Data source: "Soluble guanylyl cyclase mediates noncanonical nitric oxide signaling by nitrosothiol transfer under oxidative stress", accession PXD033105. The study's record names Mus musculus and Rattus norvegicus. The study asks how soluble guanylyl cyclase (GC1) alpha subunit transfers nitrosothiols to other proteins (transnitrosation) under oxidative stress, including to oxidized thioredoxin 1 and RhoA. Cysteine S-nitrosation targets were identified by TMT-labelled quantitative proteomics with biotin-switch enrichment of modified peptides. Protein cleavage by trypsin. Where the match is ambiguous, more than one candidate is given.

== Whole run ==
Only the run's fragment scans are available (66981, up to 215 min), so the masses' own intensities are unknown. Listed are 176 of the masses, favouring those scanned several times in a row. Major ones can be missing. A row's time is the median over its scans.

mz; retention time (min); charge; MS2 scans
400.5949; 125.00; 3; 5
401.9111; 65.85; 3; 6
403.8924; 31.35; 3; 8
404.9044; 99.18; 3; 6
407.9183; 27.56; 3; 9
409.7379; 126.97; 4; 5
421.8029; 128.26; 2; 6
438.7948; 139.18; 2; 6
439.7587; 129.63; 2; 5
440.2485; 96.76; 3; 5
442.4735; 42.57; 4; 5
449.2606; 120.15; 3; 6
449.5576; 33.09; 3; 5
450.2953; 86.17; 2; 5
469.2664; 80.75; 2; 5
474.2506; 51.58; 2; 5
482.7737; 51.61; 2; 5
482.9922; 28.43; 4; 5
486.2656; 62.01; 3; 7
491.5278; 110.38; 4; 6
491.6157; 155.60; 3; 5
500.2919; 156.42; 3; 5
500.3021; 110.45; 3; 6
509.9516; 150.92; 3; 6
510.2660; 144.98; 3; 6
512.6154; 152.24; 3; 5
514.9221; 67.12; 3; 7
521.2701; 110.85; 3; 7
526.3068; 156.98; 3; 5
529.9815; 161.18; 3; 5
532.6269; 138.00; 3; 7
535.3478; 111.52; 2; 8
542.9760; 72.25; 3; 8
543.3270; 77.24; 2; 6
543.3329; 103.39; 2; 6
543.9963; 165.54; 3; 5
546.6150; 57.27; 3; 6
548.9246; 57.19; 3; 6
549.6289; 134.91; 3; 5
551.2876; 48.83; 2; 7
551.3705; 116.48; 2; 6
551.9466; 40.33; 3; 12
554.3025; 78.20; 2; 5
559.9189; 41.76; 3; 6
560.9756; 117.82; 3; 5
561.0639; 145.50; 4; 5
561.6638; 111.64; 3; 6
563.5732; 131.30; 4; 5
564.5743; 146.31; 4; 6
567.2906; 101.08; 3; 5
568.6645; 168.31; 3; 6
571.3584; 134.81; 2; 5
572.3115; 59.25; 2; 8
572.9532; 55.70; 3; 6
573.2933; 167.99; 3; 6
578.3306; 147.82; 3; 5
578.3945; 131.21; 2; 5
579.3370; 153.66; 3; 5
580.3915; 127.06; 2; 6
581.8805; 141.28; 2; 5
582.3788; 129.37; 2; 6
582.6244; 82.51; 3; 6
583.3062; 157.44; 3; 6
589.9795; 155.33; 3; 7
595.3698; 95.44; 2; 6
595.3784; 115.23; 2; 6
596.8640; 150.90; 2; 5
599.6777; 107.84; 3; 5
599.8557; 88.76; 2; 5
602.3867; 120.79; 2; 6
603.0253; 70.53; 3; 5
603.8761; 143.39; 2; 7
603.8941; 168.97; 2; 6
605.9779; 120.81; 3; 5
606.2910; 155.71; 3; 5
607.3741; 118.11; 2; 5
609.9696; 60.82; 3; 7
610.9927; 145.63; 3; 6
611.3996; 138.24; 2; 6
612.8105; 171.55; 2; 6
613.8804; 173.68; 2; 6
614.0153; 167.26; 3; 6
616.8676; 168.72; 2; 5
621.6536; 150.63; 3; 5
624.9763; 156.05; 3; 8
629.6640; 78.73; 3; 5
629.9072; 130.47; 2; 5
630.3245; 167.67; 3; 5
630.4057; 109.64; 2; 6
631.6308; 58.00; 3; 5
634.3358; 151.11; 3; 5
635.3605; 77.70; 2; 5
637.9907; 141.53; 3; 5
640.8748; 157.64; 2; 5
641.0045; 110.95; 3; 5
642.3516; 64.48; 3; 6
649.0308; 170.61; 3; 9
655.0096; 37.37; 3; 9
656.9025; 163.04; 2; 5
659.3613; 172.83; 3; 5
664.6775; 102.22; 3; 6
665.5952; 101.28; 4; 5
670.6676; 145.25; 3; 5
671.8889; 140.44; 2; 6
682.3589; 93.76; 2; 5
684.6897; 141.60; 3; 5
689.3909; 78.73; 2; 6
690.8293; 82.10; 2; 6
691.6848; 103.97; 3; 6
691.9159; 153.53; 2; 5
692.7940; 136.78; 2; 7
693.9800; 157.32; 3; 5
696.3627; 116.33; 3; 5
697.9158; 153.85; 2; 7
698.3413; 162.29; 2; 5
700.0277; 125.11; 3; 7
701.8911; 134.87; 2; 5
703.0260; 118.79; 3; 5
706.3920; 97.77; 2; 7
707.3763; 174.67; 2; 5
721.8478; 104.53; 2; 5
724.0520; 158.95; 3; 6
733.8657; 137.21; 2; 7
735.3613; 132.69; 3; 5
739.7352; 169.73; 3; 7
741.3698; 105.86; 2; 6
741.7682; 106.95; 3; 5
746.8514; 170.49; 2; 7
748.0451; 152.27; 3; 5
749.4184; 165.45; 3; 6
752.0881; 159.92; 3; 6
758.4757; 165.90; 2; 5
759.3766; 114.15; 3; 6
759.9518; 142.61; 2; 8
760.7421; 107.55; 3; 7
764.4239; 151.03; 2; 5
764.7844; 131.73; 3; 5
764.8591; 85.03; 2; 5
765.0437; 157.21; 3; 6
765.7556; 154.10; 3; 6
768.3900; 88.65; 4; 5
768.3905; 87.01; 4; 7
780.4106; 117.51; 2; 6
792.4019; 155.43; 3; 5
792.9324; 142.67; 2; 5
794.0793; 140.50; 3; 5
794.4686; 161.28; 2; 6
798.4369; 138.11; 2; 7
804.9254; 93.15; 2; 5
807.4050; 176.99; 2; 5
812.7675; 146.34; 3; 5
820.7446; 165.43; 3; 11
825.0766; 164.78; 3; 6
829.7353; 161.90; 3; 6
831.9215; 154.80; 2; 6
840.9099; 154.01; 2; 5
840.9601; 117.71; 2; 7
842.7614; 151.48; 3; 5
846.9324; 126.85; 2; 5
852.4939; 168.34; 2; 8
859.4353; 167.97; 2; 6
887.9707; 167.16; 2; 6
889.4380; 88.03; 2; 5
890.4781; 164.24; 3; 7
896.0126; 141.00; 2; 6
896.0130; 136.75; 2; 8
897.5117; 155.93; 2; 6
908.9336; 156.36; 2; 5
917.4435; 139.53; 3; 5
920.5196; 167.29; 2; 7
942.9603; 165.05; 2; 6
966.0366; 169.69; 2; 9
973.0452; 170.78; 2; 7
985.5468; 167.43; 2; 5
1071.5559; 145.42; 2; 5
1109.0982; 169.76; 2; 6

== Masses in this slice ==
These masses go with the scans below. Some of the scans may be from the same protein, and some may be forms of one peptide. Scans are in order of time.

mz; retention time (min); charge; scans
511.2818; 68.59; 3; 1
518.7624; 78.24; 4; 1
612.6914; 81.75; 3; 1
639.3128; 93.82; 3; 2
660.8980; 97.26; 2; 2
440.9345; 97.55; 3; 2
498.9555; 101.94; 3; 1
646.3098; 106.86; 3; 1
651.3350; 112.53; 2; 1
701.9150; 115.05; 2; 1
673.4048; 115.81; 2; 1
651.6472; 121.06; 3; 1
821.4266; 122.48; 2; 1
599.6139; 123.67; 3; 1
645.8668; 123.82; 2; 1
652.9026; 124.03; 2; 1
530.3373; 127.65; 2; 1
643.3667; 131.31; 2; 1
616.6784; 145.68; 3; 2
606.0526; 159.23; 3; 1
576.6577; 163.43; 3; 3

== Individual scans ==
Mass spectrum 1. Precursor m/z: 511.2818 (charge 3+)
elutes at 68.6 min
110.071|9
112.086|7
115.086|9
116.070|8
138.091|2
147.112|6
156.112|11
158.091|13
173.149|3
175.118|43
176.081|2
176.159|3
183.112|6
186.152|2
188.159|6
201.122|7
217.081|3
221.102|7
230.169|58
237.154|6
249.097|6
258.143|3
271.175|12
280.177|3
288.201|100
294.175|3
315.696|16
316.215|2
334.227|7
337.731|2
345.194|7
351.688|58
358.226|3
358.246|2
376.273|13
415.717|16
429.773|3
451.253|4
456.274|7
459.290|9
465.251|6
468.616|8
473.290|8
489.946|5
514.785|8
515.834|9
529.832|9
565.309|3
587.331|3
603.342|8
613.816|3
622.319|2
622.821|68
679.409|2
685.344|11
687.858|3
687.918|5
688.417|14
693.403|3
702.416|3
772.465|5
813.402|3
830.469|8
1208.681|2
Possible sequences: {"(+229.16)-SRNDQVVTDLR": "firm, 99%"}
Source protein: Argininosuccinate lyase (Asl, P20673, Rattus norvegicus)
Peak assignments: 112.086 = imm(R-NH3), 158.091 = y(1)-NH3+, 175.118 = y(1)+, 183.112 = VT-H2O internal, 201.122 = VT internal, 217.081 = TD internal, 230.169 = whole tag, 237.154 = b(2)++, 271.175 = y(2)-NH3+, 288.201 = y(2)+, 294.175 = b(3)++, 351.688 = b(4)++, 415.717 = b(5)++, 456.274 = b(2)-NH3+, 465.251 = b(6)++, 514.785 = b(7)++, 565.309 = b(8)++, 603.342 = y(5)+, 613.816 = b(9)-H2O++, 622.821 = b(9)++, 685.344 = b(4)-NH3+, 702.416 = y(6)+, 813.402 = b(5)-NH3+, 830.469 = y(7)+

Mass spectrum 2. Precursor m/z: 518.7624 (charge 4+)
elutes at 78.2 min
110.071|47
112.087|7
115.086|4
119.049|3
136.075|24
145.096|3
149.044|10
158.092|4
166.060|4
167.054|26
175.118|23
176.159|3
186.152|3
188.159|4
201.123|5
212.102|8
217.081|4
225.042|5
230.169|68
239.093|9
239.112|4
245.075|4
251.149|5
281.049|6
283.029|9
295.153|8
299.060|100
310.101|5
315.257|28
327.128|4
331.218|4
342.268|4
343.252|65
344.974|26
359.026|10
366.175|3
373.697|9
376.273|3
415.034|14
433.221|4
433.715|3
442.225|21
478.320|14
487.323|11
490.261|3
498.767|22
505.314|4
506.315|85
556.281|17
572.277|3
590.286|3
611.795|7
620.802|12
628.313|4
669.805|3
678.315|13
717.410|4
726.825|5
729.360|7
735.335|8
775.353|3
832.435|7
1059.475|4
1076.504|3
Possible sequences: {"(+229.16)-LYPNDEDIHTANERR": "firm, 99%"}
Source protein: Argininosuccinate lyase (Asl, P20673, Rattus norvegicus)
Peak assignments: 110.071 = imm(H), 112.087 = imm(R-NH3), 136.075 = imm(Y), 158.092 = y(1)-NH3+, 175.118 = y(1)+, 212.102 = PN internal, 217.081 = DE-CO internal, 230.169 = whole tag, 239.112 = HT internal, 245.075 = DE internal, 251.149 = IH internal, 295.153 = y(7)+++, 315.257 = a(1)+, 327.128 = PND internal, 331.218 = y(2)+, 343.252 = b(1)+, 366.175 = DIH internal, 373.697 = y(6)++, 433.221 = y(7)-H2O++, 433.715 = y(7)-NH3++, 442.225 = y(7)++, 478.320 = a(2)+, 498.767 = y(8)++, 506.315 = b(2)+, 556.281 = y(9)++, 611.795 = y(10)-H2O++, 620.802 = y(10)++, 628.313 = y(5)-NH3+, 669.805 = y(11)-NH3++, 678.315 = y(11)++, 717.410 = b(4)+, 726.825 = y(12)-NH3++, 729.360 = y(6)-NH3+, 735.335 = y(12)++, 775.353 = y(13)-NH3++, 832.435 = b(5)+, 1059.475 = b(7)-NH3+, 1076.504 = b(7)+

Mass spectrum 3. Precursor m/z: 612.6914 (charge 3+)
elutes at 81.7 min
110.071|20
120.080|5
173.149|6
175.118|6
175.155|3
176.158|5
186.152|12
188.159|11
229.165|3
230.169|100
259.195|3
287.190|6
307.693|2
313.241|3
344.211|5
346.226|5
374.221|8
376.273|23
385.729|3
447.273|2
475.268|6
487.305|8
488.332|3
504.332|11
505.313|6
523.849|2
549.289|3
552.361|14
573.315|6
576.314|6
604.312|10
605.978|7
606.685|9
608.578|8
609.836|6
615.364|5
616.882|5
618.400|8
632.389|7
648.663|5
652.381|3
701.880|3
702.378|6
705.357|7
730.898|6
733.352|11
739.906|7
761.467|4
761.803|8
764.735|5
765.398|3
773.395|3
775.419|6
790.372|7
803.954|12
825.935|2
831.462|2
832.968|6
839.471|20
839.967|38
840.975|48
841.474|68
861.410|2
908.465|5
Possible sequences: {"(+229.16)-GSTEEGAK(+229.16)LEK(+229.16)": "firm, 99%"}
Source protein: Anthrax toxin receptor 1 (Antxr1, Q0PMD2, Rattus norvegicus)
Peak assignments: 230.169 = whole tag, 259.195 = a(1)+, 287.190 = b(1)+, 346.226 = a(2)+, 374.221 = b(2)+, 376.273 = y(1)+, 447.273 = a(3)+, 475.268 = b(3)+, 487.305 = y(2)-H2O+, 488.332 = y(4)++, 505.313 = y(2)+, 523.849 = y(5)++, 552.361 = y(6)++, 576.314 = a(4)+, 604.312 = b(4)+, 606.685 = precursor-H2O+++, 609.836 = b(8)++, 615.364 = EGAK(+229.16) internal, 616.882 = y(7)++, 618.400 = y(3)+, 705.357 = a(5)+, 730.898 = b(10)++, 733.352 = b(5)+, 790.372 = b(6)+, 861.410 = b(7)+

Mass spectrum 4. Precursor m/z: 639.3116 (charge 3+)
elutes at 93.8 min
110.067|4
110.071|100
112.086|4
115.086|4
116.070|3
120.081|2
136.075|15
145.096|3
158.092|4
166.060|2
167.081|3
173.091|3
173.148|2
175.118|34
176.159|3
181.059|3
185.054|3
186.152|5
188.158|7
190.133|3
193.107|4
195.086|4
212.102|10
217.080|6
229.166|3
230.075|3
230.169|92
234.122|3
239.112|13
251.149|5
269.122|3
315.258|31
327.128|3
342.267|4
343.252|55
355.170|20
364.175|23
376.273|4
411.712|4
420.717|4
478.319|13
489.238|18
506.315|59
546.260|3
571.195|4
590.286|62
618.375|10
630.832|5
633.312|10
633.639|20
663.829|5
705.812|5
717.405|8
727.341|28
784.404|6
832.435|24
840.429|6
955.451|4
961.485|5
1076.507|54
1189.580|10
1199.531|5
Compared with scan 2, the neutral mass is about 156.11 Da lighter. Recurring here: scan 2's b(1)+, b(2)+, b(4)+, b(5)+, b(7)+ and y(1)+. Moved by the same mass, divided by the ion's charge: scan 2's y(7)++ to 364.175 (y(6)++ here), y(8)++ to 420.717 (y(7)++ here).
Possible sequences: {"(+229.16)-LYPNDEDIHTANER": "firm, 99%"}
Source protein: Argininosuccinate lyase (Asl, P20673, Rattus norvegicus)
Peak assignments: 110.071 = imm(H), 112.086 = imm(R-NH3), 136.075 = imm(Y), 145.096 = TA-CO internal, 158.092 = y(1)-NH3+, 173.091 = TA internal, 175.118 = y(1)+, 212.102 = PN internal, 230.075 = ND internal, 230.169 = whole tag, 239.112 = HT internal, 251.149 = IH internal, 315.258 = a(1)+, 327.128 = PND internal, 343.252 = b(1)+, 355.170 = y(6)-H2O++, 364.175 = y(6)++, 411.712 = y(7)-H2O++, 420.717 = y(7)++, 478.319 = a(2)+, 489.238 = y(4)+, 506.315 = b(2)+, 571.195 = PNDED internal, 590.286 = y(5)+, 633.312 = precursor-H2O+++, 633.639 = precursor-NH3+++, 663.829 = b(9)++, 705.812 = y(12)++, 717.405 = b(4)+, 727.341 = y(6)+, 832.435 = b(5)+, 840.429 = y(7)+, 955.451 = y(8)+, 961.485 = b(6)+, 1076.507 = b(7)+, 1189.580 = b(8)+, 1199.531 = y(10)+

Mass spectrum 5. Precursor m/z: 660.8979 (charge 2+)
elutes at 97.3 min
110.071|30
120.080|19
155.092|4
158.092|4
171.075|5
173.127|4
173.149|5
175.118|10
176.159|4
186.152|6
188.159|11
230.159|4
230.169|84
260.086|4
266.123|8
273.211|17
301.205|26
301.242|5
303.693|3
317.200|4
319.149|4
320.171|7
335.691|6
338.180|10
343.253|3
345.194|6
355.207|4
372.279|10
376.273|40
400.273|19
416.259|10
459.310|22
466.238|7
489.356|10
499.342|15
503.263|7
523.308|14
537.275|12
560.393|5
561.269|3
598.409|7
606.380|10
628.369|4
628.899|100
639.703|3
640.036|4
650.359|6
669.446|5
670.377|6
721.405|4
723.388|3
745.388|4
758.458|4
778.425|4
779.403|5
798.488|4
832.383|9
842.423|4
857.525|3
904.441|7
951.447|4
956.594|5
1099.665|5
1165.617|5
Possible sequences: {"(+229.16)-AVVVAEM(+15.99)K(+229.16)": "firm, 99%"}
Source protein: Argininosuccinate lyase (Asl, P20673, Rattus norvegicus)
Peak assignments: 230.169 = whole tag, 273.211 = a(1)+, 301.205 = b(1)+, 372.279 = a(2)+, 376.273 = y(1)+, 400.273 = b(2)+, 459.310 = y(2)-CH4SO+, 499.342 = b(3)+, 523.308 = y(2)+, 598.409 = b(4)+, 628.899 = precursor-CH4SO++, 669.446 = b(5)+, 723.388 = y(4)+, 758.458 = y(5)-CH4SO+, 798.488 = b(6)+, 857.525 = y(6)-CH4SO+, 956.594 = y(7)-CH4SO+

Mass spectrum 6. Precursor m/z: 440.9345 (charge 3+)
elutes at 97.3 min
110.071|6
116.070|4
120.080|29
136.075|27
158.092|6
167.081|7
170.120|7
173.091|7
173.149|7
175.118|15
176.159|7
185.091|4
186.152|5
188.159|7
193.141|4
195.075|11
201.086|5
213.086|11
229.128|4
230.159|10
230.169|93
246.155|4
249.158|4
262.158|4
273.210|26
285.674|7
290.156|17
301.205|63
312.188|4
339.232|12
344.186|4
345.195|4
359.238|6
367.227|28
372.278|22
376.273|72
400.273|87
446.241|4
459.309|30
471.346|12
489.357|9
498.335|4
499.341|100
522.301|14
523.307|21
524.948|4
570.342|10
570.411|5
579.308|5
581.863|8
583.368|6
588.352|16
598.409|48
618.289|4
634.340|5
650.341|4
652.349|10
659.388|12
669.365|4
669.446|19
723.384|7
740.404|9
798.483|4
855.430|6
Same neutral mass as scan 5, at another charge and at about the same time. Recurring here: scan 5's b(2)+, b(3)+, b(4)+, b(5)+, b(6)+, y(1)+, y(2)+ and y(4)+.
Possible sequences: {"(+229.16)-AVVVAEM(+15.99)K(+229.16)": "firm, 99%"}
Source protein: Argininosuccinate lyase (Asl, P20673, Rattus norvegicus)
Peak assignments: 173.091 = AE-CO internal, 201.086 = AE internal, 230.159 = y(2)-CH4SO++, 230.169 = whole tag, 262.158 = y(2)++, 273.210 = a(1)+, 301.205 = b(1)+, 372.278 = a(2)+, 376.273 = y(1)+, 400.273 = b(2)+, 459.309 = y(2)-CH4SO+, 471.346 = a(3)+, 499.341 = b(3)+, 523.307 = y(2)+, 570.411 = a(4)+, 588.352 = y(3)-CH4SO+, 598.409 = b(4)+, 634.340 = y(3)-H2O+, 652.349 = y(3)+, 659.388 = y(4)-CH4SO+, 669.446 = b(5)+, 723.384 = y(4)+, 798.483 = b(6)+

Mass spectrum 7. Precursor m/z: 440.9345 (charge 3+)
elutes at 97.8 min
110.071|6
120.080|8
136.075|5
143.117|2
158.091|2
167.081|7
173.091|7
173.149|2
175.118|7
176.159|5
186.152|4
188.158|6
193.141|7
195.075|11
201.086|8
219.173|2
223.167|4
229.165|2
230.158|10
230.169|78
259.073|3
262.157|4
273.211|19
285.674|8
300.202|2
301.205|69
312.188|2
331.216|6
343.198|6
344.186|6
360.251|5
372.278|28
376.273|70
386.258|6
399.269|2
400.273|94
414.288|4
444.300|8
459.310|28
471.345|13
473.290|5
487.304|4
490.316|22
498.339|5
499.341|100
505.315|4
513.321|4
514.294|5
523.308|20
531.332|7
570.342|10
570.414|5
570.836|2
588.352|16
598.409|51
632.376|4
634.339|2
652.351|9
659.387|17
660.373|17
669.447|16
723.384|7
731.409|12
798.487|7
Same precursor as scan 6 and at about the same time. Recurring here: scan 6's b(4)+, b(5)+, b(6)+, y(1)+, y(2)+, y(2)++, y(3)+ and y(4)+.
Possible sequences: {"(+229.16)-AVVVAEM(+15.99)K(+229.16)": "firm, 99%"}
Source protein: Argininosuccinate lyase (Asl, P20673, Rattus norvegicus)
Peak assignments: 173.091 = AE-CO internal, 201.086 = AE internal, 230.158 = y(2)-CH4SO++, 230.169 = whole tag, 262.157 = y(2)++, 273.211 = a(1)+, 301.205 = b(1)+, 372.278 = a(2)+, 376.273 = y(1)+, 400.273 = b(2)+, 459.310 = y(2)-CH4SO+, 471.345 = a(3)+, 499.341 = b(3)+, 523.308 = y(2)+, 570.414 = a(4)+, 588.352 = y(3)-CH4SO+, 598.409 = b(4)+, 634.339 = y(3)-H2O+, 652.351 = y(3)+, 659.387 = y(4)-CH4SO+, 669.447 = b(5)+, 723.384 = y(4)+, 798.487 = b(6)+

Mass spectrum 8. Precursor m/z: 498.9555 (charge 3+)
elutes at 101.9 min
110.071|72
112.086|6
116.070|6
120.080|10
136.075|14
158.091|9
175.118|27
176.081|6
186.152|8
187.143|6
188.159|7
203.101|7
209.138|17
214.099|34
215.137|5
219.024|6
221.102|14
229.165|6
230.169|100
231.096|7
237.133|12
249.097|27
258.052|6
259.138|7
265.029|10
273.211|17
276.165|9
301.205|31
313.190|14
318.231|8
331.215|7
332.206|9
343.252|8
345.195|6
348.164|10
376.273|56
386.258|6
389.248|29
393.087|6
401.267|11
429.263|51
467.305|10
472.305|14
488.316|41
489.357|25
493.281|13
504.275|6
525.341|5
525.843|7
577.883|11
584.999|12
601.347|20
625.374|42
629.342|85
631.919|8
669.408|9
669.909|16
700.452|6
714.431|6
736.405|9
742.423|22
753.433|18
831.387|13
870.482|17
Possible sequences: {"(+229.16)-AQAEIQHVLTR": "firm, 99%"}
Source protein: Sphingomyelin phosphodiesterase 2 (Smpd2, Q9ET64, Rattus norvegicus)
Peak assignments: 110.071 = imm(H), 112.086 = imm(R-NH3), 158.091 = y(1)-NH3+, 175.118 = y(1)+, 187.143 = LT-CO internal, 209.138 = HV-CO internal, 215.137 = LT internal, 230.169 = whole tag, 237.133 = HV internal, 259.138 = y(2)-NH3+, 273.211 = a(1)+, 276.165 = y(2)+, 301.205 = b(1)+, 313.190 = y(5)++, 389.248 = y(3)+, 401.267 = a(2)+, 429.263 = b(2)+, 472.305 = a(3)+, 488.316 = y(4)+, 493.281 = precursor-NH3+++, 504.275 = b(7)++, 601.347 = b(9)-H2O++, 625.374 = y(5)+, 629.342 = b(4)+, 714.431 = a(5)+, 736.405 = y(6)-NH3+, 742.423 = b(5)+, 753.433 = y(6)+, 870.482 = b(6)+

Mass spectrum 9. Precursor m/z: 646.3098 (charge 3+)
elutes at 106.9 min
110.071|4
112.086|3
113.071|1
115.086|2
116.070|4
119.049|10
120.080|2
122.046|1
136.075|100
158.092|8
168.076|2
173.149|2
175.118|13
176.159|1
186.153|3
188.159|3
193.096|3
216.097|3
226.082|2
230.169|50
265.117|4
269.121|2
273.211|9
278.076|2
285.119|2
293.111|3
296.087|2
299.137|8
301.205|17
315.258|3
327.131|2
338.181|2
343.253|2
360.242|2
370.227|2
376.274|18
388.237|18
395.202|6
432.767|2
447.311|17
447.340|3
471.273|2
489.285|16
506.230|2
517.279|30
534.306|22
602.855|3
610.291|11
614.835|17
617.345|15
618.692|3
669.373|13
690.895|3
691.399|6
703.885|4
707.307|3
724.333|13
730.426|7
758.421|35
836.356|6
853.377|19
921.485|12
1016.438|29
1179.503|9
Possible sequences: {"(+229.16)-ASEQIYYENSQGYR": "firm, 99%"}
Source protein: Anthrax toxin receptor 1 (Antxr1, Q0PMD2, Rattus norvegicus)
Peak assignments: 112.086 = imm(R-NH3), 136.075 = imm(Y), 158.092 = y(1)-NH3+, 175.118 = y(1)+, 216.097 = SQ internal, 230.169 = whole tag, 265.117 = YE-CO internal, 273.211 = a(1)+, 293.111 = YE internal, 299.137 = YY-CO internal, 301.205 = b(1)+, 327.131 = YY internal, 338.181 = y(2)+, 360.242 = a(2)+, 370.227 = b(2)-H2O+, 388.237 = b(2)+, 395.202 = y(3)+, 489.285 = a(3)+, 506.230 = y(4)-NH3+, 517.279 = b(3)+, 610.291 = y(5)+, 707.307 = y(6)-NH3+, 724.333 = y(6)+, 730.426 = a(5)+, 758.421 = b(5)+, 836.356 = y(7)-NH3+, 853.377 = y(7)+, 921.485 = b(6)+, 1016.438 = y(8)+, 1179.503 = y(9)+

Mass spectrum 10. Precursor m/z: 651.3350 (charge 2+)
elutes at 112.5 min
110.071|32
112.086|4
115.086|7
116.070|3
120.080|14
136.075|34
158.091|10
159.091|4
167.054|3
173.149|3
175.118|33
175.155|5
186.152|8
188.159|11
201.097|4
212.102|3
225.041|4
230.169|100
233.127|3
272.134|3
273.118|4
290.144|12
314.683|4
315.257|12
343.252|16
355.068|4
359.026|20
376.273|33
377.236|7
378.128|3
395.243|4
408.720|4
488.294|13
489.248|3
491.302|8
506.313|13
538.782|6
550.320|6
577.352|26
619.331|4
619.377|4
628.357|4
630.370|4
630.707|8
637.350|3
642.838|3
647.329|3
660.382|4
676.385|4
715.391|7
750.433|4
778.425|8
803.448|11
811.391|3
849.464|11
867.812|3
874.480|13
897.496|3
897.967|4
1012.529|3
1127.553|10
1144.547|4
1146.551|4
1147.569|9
Possible sequences: {"(+229.16)-FNSSIAYDR": "firm, 99%"}
Source protein: Argininosuccinate lyase (Asl, P20673, Rattus norvegicus)
Peak assignments: 112.086 = imm(R-NH3), 120.080 = imm(F), 136.075 = imm(Y), 158.091 = y(1)-NH3+, 175.118 = y(1)+, 230.169 = whole tag, 272.134 = y(2)-H2O+, 273.118 = y(2)-NH3+, 290.144 = y(2)+, 377.236 = b(1)+, 550.320 = a(3)+, 647.329 = b(4)-H2O+, 750.433 = a(5)+, 778.425 = b(5)+, 811.391 = y(7)+, 849.464 = b(6)+, 1012.529 = b(7)+, 1127.553 = b(8)+

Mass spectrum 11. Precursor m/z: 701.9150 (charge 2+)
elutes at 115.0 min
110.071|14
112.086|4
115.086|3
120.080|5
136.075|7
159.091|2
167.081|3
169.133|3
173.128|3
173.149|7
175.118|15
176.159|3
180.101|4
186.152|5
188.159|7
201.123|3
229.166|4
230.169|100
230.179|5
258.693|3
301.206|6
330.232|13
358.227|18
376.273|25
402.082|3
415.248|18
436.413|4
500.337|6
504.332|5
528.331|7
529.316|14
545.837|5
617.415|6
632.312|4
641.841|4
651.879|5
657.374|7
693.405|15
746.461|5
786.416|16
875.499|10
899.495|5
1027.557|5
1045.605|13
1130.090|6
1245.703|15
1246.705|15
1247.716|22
Possible sequences: {"(+229.16)-QGLEELQK(+229.16)": "firm, 99%"}
Source protein: Anthrax toxin receptor 1 (Antxr1, Q0PMD2, Rattus norvegicus)
Peak assignments: 230.169 = whole tag, 330.232 = a(1)+, 358.227 = b(1)+, 376.273 = y(1)+, 415.248 = b(2)+, 500.337 = a(3)+, 504.332 = y(2)+, 528.331 = b(3)+, 617.415 = y(3)+, 657.374 = b(4)+, 693.405 = precursor-NH3++, 746.461 = y(4)+, 786.416 = b(5)+, 875.499 = y(5)+, 899.495 = b(6)+, 1027.557 = b(7)+, 1045.605 = y(7)+

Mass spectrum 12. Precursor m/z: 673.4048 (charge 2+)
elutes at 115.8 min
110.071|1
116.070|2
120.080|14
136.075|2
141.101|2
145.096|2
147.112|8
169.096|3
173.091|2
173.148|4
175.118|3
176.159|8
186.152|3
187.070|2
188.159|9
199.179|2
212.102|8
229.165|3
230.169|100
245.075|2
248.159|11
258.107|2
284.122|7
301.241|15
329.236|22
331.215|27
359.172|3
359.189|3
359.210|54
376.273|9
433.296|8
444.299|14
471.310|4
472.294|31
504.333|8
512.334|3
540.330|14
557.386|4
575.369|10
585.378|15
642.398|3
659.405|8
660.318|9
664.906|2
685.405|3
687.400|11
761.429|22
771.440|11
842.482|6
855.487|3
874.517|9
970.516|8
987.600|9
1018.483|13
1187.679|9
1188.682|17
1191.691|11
Possible sequences: {"(+229.16)-ELIGEAAGK(+229.16)": "firm, 99%"}
Source protein: Argininosuccinate lyase (Asl, P20673, Rattus norvegicus)
Peak assignments: 187.070 = GE internal, 230.169 = whole tag, 258.107 = GEA internal, 331.215 = a(1)+, 359.210 = b(1)+, 376.273 = y(1)+, 433.296 = y(2)+, 444.299 = a(2)+, 472.294 = b(2)+, 504.333 = y(3)+, 557.386 = a(3)+, 575.369 = y(4)+, 585.378 = b(3)+, 642.398 = b(4)+, 761.429 = y(6)+, 771.440 = b(5)+, 842.482 = b(6)+, 874.517 = y(7)+, 987.600 = y(8)+

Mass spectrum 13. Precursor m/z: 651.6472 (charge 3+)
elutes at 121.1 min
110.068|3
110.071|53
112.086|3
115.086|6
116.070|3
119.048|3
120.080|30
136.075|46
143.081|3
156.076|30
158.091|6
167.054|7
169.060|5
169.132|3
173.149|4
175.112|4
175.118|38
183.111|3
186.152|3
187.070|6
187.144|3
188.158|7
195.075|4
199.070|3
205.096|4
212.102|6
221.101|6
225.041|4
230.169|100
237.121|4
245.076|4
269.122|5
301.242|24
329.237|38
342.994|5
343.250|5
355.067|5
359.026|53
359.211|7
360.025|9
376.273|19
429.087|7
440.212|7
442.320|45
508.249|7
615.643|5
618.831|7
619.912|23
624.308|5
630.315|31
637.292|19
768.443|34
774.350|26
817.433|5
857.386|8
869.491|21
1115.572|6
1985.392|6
Possible sequences: {"(+229.16)-VLPGGDTYM(+15.99)HEGFER": "firm, 99%"}
Source protein: Anthrax toxin receptor 1 (Antxr1, Q0PMD2, Rattus norvegicus)
Peak assignments: 110.071 = imm(H), 112.086 = imm(R-NH3), 120.080 = imm(F), 136.075 = imm(Y), 158.091 = y(1)-NH3+, 169.060 = EG-H2O internal, 175.118 = y(1)+, 187.070 = EG internal, 205.096 = GF internal, 212.102 = PGG internal, 230.169 = whole tag, 301.242 = a(1)+, 329.237 = b(1)+, 442.320 = b(2)+, 508.249 = y(4)+, 630.315 = precursor-CH4SO+++, 637.292 = y(5)+, 768.443 = b(6)+, 774.350 = y(6)+, 857.386 = y(7)-CH4SO+, 869.491 = b(7)+

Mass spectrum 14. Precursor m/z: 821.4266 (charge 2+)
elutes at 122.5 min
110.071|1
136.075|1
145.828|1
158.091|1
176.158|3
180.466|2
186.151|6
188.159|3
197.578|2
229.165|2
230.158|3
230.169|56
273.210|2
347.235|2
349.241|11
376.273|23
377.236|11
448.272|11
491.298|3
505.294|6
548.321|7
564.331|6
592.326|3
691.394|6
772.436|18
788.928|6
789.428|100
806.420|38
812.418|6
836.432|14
Possible sequences: {"(+229.16)-FAGSVDPTM(+15.99)DK(+229.16)": "firm, 99%"}
Source protein: Argininosuccinate lyase (Asl, P20673, Rattus norvegicus)
Peak assignments: 230.169 = whole tag, 349.241 = a(1)+, 376.273 = y(1)+, 377.236 = b(1)+, 448.272 = b(2)+, 491.298 = y(2)+, 505.294 = b(3)+, 564.331 = a(4)+, 592.326 = b(4)+, 691.394 = b(5)+, 772.436 = y(5)-CH4SO+, 789.428 = precursor-CH4SO++, 806.420 = b(6)+, 812.418 = precursor-H2O++, 836.432 = y(5)+

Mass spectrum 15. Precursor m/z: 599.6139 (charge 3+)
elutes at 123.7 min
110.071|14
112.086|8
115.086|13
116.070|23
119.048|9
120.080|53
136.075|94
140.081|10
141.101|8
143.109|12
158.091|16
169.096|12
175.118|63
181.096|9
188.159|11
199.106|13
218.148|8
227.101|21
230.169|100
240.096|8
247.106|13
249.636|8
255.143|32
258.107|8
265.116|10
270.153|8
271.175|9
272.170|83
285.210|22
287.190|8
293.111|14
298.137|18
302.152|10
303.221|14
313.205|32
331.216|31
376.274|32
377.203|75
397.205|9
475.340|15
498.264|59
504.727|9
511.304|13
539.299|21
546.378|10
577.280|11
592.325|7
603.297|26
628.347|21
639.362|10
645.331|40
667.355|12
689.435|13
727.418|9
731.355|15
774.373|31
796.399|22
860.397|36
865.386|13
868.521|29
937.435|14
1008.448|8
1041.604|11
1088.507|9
Possible sequences: {"(+229.16)-M(+15.99)PEQEYEFPEPR": "firm, 99%"}
Source protein: Anthrax toxin receptor 1 (Antxr1, Q0PMD2, Rattus norvegicus)
Peak assignments: 112.086 = imm(R-NH3), 120.080 = imm(F), 136.075 = imm(Y), 158.091 = y(1)-NH3+, 175.118 = y(1)+, 199.106 = PE-CO internal, 227.101 = PE internal, 230.169 = whole tag, 240.096 = EQ-H2O internal, 249.636 = y(4)++, 255.143 = y(2)-NH3+, 258.107 = EQ internal, 265.116 = EY-CO internal, 272.170 = y(2)+, 293.111 = EY internal, 377.203 = b(1)+, 498.264 = y(4)+, 539.299 = b(3)-CH4SO+, 603.297 = b(3)+, 645.331 = y(5)+, 667.355 = b(4)-CH4SO+, 731.355 = b(4)+, 774.373 = y(6)+, 796.399 = b(5)-CH4SO+, 860.397 = b(5)+, 937.435 = y(7)+, 1088.507 = b(7)-CH4SO+

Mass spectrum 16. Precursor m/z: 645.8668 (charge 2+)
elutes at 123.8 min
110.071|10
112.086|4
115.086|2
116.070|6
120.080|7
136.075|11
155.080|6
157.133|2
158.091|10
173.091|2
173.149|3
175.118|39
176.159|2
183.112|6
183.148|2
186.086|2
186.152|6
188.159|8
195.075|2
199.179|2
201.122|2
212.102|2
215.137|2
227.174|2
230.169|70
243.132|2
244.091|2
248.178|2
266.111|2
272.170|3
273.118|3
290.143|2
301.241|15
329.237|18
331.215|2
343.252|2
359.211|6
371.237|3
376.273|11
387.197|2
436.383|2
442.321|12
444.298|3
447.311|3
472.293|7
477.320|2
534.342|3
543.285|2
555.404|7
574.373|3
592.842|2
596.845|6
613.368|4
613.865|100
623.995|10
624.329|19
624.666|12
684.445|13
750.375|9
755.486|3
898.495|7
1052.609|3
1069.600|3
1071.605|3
Possible sequences: {"(+229.16)-VLIEAM(+15.99)VDR": "firm, 99%"}
Source protein: Argininosuccinate lyase (Asl, P20673, Rattus norvegicus)
Peak assignments: 112.086 = imm(R-NH3), 158.091 = y(1)-NH3+, 175.118 = y(1)+, 230.169 = whole tag, 273.118 = y(2)-NH3+, 290.143 = y(2)+, 301.241 = a(1)+, 329.237 = b(1)+, 442.321 = b(2)+, 543.285 = y(5)-CH4SO+, 555.404 = b(3)+, 613.865 = precursor-CH4SO++, 684.445 = b(4)+, 755.486 = b(5)+, 898.495 = y(8)-CH4SO+, 1052.609 = b(8)-CH4SO+

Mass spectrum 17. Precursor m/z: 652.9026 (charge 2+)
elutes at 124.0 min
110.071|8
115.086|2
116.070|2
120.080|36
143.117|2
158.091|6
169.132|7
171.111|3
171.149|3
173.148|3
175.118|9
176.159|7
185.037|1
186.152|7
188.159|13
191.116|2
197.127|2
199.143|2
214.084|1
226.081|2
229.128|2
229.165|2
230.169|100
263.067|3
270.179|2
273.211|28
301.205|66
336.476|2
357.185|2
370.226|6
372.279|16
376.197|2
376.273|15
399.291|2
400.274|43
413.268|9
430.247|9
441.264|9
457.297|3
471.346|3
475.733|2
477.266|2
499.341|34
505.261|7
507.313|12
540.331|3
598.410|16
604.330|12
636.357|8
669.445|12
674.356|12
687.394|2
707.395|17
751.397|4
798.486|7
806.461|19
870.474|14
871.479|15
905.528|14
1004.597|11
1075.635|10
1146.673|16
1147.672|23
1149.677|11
Relative to scan 5, this peptide measures about 15.99 Da lighter. Shared peaks include scan 5's b(1)+, b(2)+, b(3)+, b(4)+, b(5)+, b(6)+ and y(1)+. Shifted by that mass: scan 5's y(2)+ to 507.313, y(4)+ to 707.395.
Possible sequences: {"(+229.16)-AVVVAEMK(+229.16)": "firm, 99%"}
Source protein: Argininosuccinate lyase (Asl, P20673, Rattus norvegicus)
Peak assignments: 143.117 = VA-CO internal, 171.111 = VA internal, 171.149 = VV-CO internal, 199.143 = VV internal, 230.169 = whole tag, 270.179 = VVA internal, 273.211 = a(1)+, 301.205 = b(1)+, 372.279 = a(2)+, 376.273 = y(1)+, 400.274 = b(2)+, 471.346 = a(3)+, 499.341 = b(3)+, 507.313 = y(2)+, 598.410 = b(4)+, 636.357 = y(3)+, 669.445 = b(5)+, 707.395 = y(4)+, 798.486 = b(6)+, 806.461 = y(5)+, 905.528 = y(6)+, 1004.597 = y(7)+

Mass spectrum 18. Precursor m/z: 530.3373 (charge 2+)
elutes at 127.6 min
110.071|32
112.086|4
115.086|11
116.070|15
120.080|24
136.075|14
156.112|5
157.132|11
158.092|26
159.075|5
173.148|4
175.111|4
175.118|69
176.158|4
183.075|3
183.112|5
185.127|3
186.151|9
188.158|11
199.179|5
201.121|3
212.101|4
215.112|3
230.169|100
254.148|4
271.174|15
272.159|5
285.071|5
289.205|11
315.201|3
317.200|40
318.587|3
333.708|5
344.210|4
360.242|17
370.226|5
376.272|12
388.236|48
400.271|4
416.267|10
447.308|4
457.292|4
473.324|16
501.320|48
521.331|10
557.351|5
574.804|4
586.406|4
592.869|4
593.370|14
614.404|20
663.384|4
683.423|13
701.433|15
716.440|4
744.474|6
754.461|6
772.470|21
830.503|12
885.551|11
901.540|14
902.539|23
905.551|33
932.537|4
Possible sequences: {"(+229.16)-SALISALR": "firm, 99%"}
Source protein: Sphingomyelin phosphodiesterase 2 (Smpd2, Q9ET64, Rattus norvegicus)
Peak assignments: 112.086 = imm(R-NH3), 157.132 = AL-CO internal, 158.092 = y(1)-NH3+, 159.075 = SA internal, 175.118 = y(1)+, 183.112 = IS-H2O internal, 185.127 = AL internal, 201.121 = IS internal, 230.169 = whole tag, 254.148 = ISA-H2O internal, 271.174 = y(2)-NH3+, 272.159 = ISA internal, 289.205 = a(1)+, 317.200 = b(1)+, 360.242 = a(2)+, 370.226 = b(2)-H2O+, 388.236 = b(2)+, 473.324 = a(3)+, 501.320 = b(3)+, 521.331 = precursor-H2O++, 586.406 = a(4)+, 614.404 = b(4)+, 683.423 = b(5)-H2O+, 701.433 = b(5)+, 744.474 = a(6)+, 754.461 = b(6)-H2O+, 772.470 = b(6)+, 885.551 = b(7)+

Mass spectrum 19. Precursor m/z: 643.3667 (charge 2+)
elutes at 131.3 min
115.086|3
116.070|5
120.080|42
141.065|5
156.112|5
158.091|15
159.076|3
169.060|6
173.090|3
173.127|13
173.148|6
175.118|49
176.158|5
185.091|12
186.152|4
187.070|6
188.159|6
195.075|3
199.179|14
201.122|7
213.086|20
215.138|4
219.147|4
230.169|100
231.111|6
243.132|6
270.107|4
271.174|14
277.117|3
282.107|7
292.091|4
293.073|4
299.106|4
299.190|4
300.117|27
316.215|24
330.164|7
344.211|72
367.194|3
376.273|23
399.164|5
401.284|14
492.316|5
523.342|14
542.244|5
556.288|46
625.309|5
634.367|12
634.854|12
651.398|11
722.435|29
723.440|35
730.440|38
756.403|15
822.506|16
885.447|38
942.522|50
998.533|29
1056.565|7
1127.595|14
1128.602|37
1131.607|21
Possible sequences: {"(+229.16)-NPDSLELIR": "firm, 99%"}
Source protein: Argininosuccinate lyase (Asl, P20673, Rattus norvegicus)
Peak assignments: 158.091 = y(1)-NH3+, 173.127 = SL-CO internal, 175.118 = y(1)+, 185.091 = PD-CO internal, 201.122 = SL internal, 213.086 = PD internal, 215.138 = LE-CO internal, 230.169 = whole tag, 243.132 = LE internal, 271.174 = y(2)-NH3+, 282.107 = PDS-H2O internal, 300.117 = PDS internal, 316.215 = a(1)+, 330.164 = SLE internal, 344.211 = b(1)+, 401.284 = y(3)+, 542.244 = PDSLE internal, 556.288 = b(3)+, 625.309 = b(4)-H2O+, 634.854 = precursor-NH3++, 730.440 = y(6)+, 756.403 = b(5)+, 885.447 = b(6)+, 942.522 = y(8)+, 998.533 = b(7)+

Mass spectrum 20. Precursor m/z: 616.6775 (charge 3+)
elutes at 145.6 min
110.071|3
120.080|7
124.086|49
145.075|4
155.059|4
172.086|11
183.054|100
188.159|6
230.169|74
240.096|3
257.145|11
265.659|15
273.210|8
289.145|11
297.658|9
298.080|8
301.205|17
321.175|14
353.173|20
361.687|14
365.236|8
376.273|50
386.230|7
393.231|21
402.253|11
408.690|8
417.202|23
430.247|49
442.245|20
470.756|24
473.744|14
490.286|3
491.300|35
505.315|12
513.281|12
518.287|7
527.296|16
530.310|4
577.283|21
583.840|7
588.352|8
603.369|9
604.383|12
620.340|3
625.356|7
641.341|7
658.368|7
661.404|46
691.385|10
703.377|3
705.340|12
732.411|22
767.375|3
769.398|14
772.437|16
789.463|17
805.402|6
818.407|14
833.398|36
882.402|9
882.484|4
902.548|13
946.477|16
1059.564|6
Possible sequences: {"(+229.16)-AEM(+15.99)QQILQGLDK(+229.16)": "firm, 99%"}
Source protein: Argininosuccinate lyase (Asl, P20673, Rattus norvegicus)
Peak assignments: 230.169 = whole tag, 273.210 = a(1)+, 301.205 = b(1)+, 376.273 = y(1)+, 386.230 = y(5)-H2O++, 402.253 = a(2)+, 430.247 = b(2)+, 491.300 = y(2)+, 513.281 = b(3)-CH4SO+, 577.283 = b(3)+, 604.383 = y(3)+, 641.341 = b(4)-CH4SO+, 661.404 = y(4)+, 705.340 = b(4)+, 769.398 = b(5)-CH4SO+, 772.437 = y(5)-NH3+, 789.463 = y(5)+, 805.402 = a(5)+, 833.398 = b(5)+, 882.484 = b(6)-CH4SO+, 902.548 = y(6)+, 946.477 = b(6)+, 1059.564 = b(7)+

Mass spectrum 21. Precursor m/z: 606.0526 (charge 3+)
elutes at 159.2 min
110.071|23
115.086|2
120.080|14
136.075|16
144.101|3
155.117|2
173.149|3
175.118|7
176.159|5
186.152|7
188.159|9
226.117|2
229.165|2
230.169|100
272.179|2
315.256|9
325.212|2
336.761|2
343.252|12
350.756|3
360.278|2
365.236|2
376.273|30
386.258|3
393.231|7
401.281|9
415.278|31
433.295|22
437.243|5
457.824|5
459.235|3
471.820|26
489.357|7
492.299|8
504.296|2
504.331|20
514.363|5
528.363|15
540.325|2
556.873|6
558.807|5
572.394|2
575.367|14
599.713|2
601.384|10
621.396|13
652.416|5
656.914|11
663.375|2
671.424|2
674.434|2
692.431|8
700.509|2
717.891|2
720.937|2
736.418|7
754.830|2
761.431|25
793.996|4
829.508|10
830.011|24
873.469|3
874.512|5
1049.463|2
Relative to scan 12, the neutral mass is about 470.34 Da heavier. The peaks in common include that scan's y(1)+, y(2)+, y(3)+, y(4)+, y(6)+ and y(7)+.
Possible sequences: {"(+229.16)-LK(+229.16)ELIGEAAGK(+229.16)": "firm, 99%"}
Source protein: Argininosuccinate lyase (Asl, P20673, Rattus norvegicus)
Peak assignments: 230.169 = whole tag, 315.256 = a(1)+, 343.252 = b(1)+, 350.756 = b(2)++, 376.273 = y(1)+, 415.278 = b(3)++, 433.295 = y(2)+, 471.820 = b(4)++, 504.331 = y(3)+, 528.363 = b(5)++, 556.873 = b(6)++, 575.367 = y(4)+, 621.396 = b(7)++, 656.914 = b(8)++, 692.431 = b(9)++, 700.509 = b(2)+, 720.937 = b(10)++, 761.431 = y(6)+, 874.512 = y(7)+

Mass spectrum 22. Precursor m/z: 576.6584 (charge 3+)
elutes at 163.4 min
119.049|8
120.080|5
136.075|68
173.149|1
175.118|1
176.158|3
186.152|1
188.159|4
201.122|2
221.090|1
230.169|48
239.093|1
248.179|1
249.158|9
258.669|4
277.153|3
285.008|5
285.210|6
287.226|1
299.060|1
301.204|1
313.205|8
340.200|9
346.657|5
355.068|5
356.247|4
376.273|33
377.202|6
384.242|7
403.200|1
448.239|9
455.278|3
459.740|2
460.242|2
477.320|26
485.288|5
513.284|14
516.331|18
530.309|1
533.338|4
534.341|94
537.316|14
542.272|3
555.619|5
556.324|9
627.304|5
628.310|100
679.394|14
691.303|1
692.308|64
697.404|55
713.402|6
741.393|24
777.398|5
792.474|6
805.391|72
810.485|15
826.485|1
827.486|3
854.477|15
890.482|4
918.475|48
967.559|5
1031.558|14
Possible sequences: {"(+229.16)-M(+15.99)AEDLILYGTK(+229.16)": "firm, 99%"}
Source protein: Argininosuccinate lyase (Asl, P20673, Rattus norvegicus)
Peak assignments: 136.075 = imm(Y), 221.090 = YG internal, 230.169 = whole tag, 249.158 = LY-CO internal, 258.669 = y(3)-H2O++, 277.153 = LY internal, 340.200 = y(4)-H2O++, 376.273 = y(1)+, 377.202 = b(1)+, 384.242 = b(2)-CH4SO+, 448.239 = b(2)+, 477.320 = y(2)+, 513.284 = b(3)-CH4SO+, 516.331 = y(3)-H2O+, 534.341 = y(3)+, 628.310 = b(4)-CH4SO+, 679.394 = y(4)-H2O+, 692.308 = b(4)+, 697.404 = y(4)+, 741.393 = b(5)-CH4SO+, 777.398 = a(5)+, 792.474 = y(5)-H2O+, 805.391 = b(5)+, 810.485 = y(5)+, 854.477 = b(6)-CH4SO+, 890.482 = a(6)+, 918.475 = b(6)+, 967.559 = b(7)-CH4SO+, 1031.558 = b(7)+

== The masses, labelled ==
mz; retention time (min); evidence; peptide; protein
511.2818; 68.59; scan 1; (+229.16)-SRNDQVVTDLR; Asl
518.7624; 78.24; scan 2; (+229.16)-LYPNDEDIHTANERR; Asl
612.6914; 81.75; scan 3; (+229.16)-GSTEEGAK(+229.16)LEK(+229.16); Antxr1
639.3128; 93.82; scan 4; (+229.16)-LYPNDEDIHTANER; Asl
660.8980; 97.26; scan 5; (+229.16)-AVVVAEM(+15.99)K(+229.16); Asl
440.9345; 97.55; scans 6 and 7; (+229.16)-AVVVAEM(+15.99)K(+229.16); Asl
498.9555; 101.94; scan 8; (+229.16)-AQAEIQHVLTR; Smpd2
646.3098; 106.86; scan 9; (+229.16)-ASEQIYYENSQGYR; Antxr1
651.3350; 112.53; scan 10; (+229.16)-FNSSIAYDR; Asl
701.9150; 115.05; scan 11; (+229.16)-QGLEELQK(+229.16); Antxr1
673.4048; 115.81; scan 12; (+229.16)-ELIGEAAGK(+229.16); Asl
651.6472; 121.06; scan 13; (+229.16)-VLPGGDTYM(+15.99)HEGFER; Antxr1
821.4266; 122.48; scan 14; (+229.16)-FAGSVDPTM(+15.99)DK(+229.16); Asl
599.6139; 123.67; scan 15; (+229.16)-M(+15.99)PEQEYEFPEPR; Antxr1
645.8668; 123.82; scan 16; (+229.16)-VLIEAM(+15.99)VDR; Asl
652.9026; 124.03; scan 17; (+229.16)-AVVVAEMK(+229.16); Asl
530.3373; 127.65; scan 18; (+229.16)-SALISALR; Smpd2
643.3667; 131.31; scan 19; (+229.16)-NPDSLELIR; Asl
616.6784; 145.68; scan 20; (+229.16)-AEM(+15.99)QQILQGLDK(+229.16); Asl
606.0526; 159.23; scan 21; (+229.16)-LK(+229.16)ELIGEAAGK(+229.16); Asl
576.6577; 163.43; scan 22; (+229.16)-M(+15.99)AEDLILYGTK(+229.16); Asl

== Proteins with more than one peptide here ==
- Scans 1, 2, 4, 5, 6, 7, 10, 12, 14, 16, 17, 19, 20, 21 and 22: 12 peptides of Argininosuccinate lyase (Asl, P20673, Rattus norvegicus). These scans cover residues 13-32, 58-69, 81-106, 112-122, 138-146, 256-266, 289-297 and 394-401 of its 461 residues.
- Scans 3, 9, 11, 13 and 15: 5 peptides of Anthrax toxin receptor 1 (Antxr1, Q0PMD2, Rattus norvegicus). These scans cover residues 102-138, 400-410 and 418-429 of its 562 residues.
- Scans 8 and 18: 2 peptides of Sphingomyelin phosphodiesterase 2 (Smpd2, Q9ET64, Rattus norvegicus). These scans cover residues 300-307 and 385-395 of its 422 residues.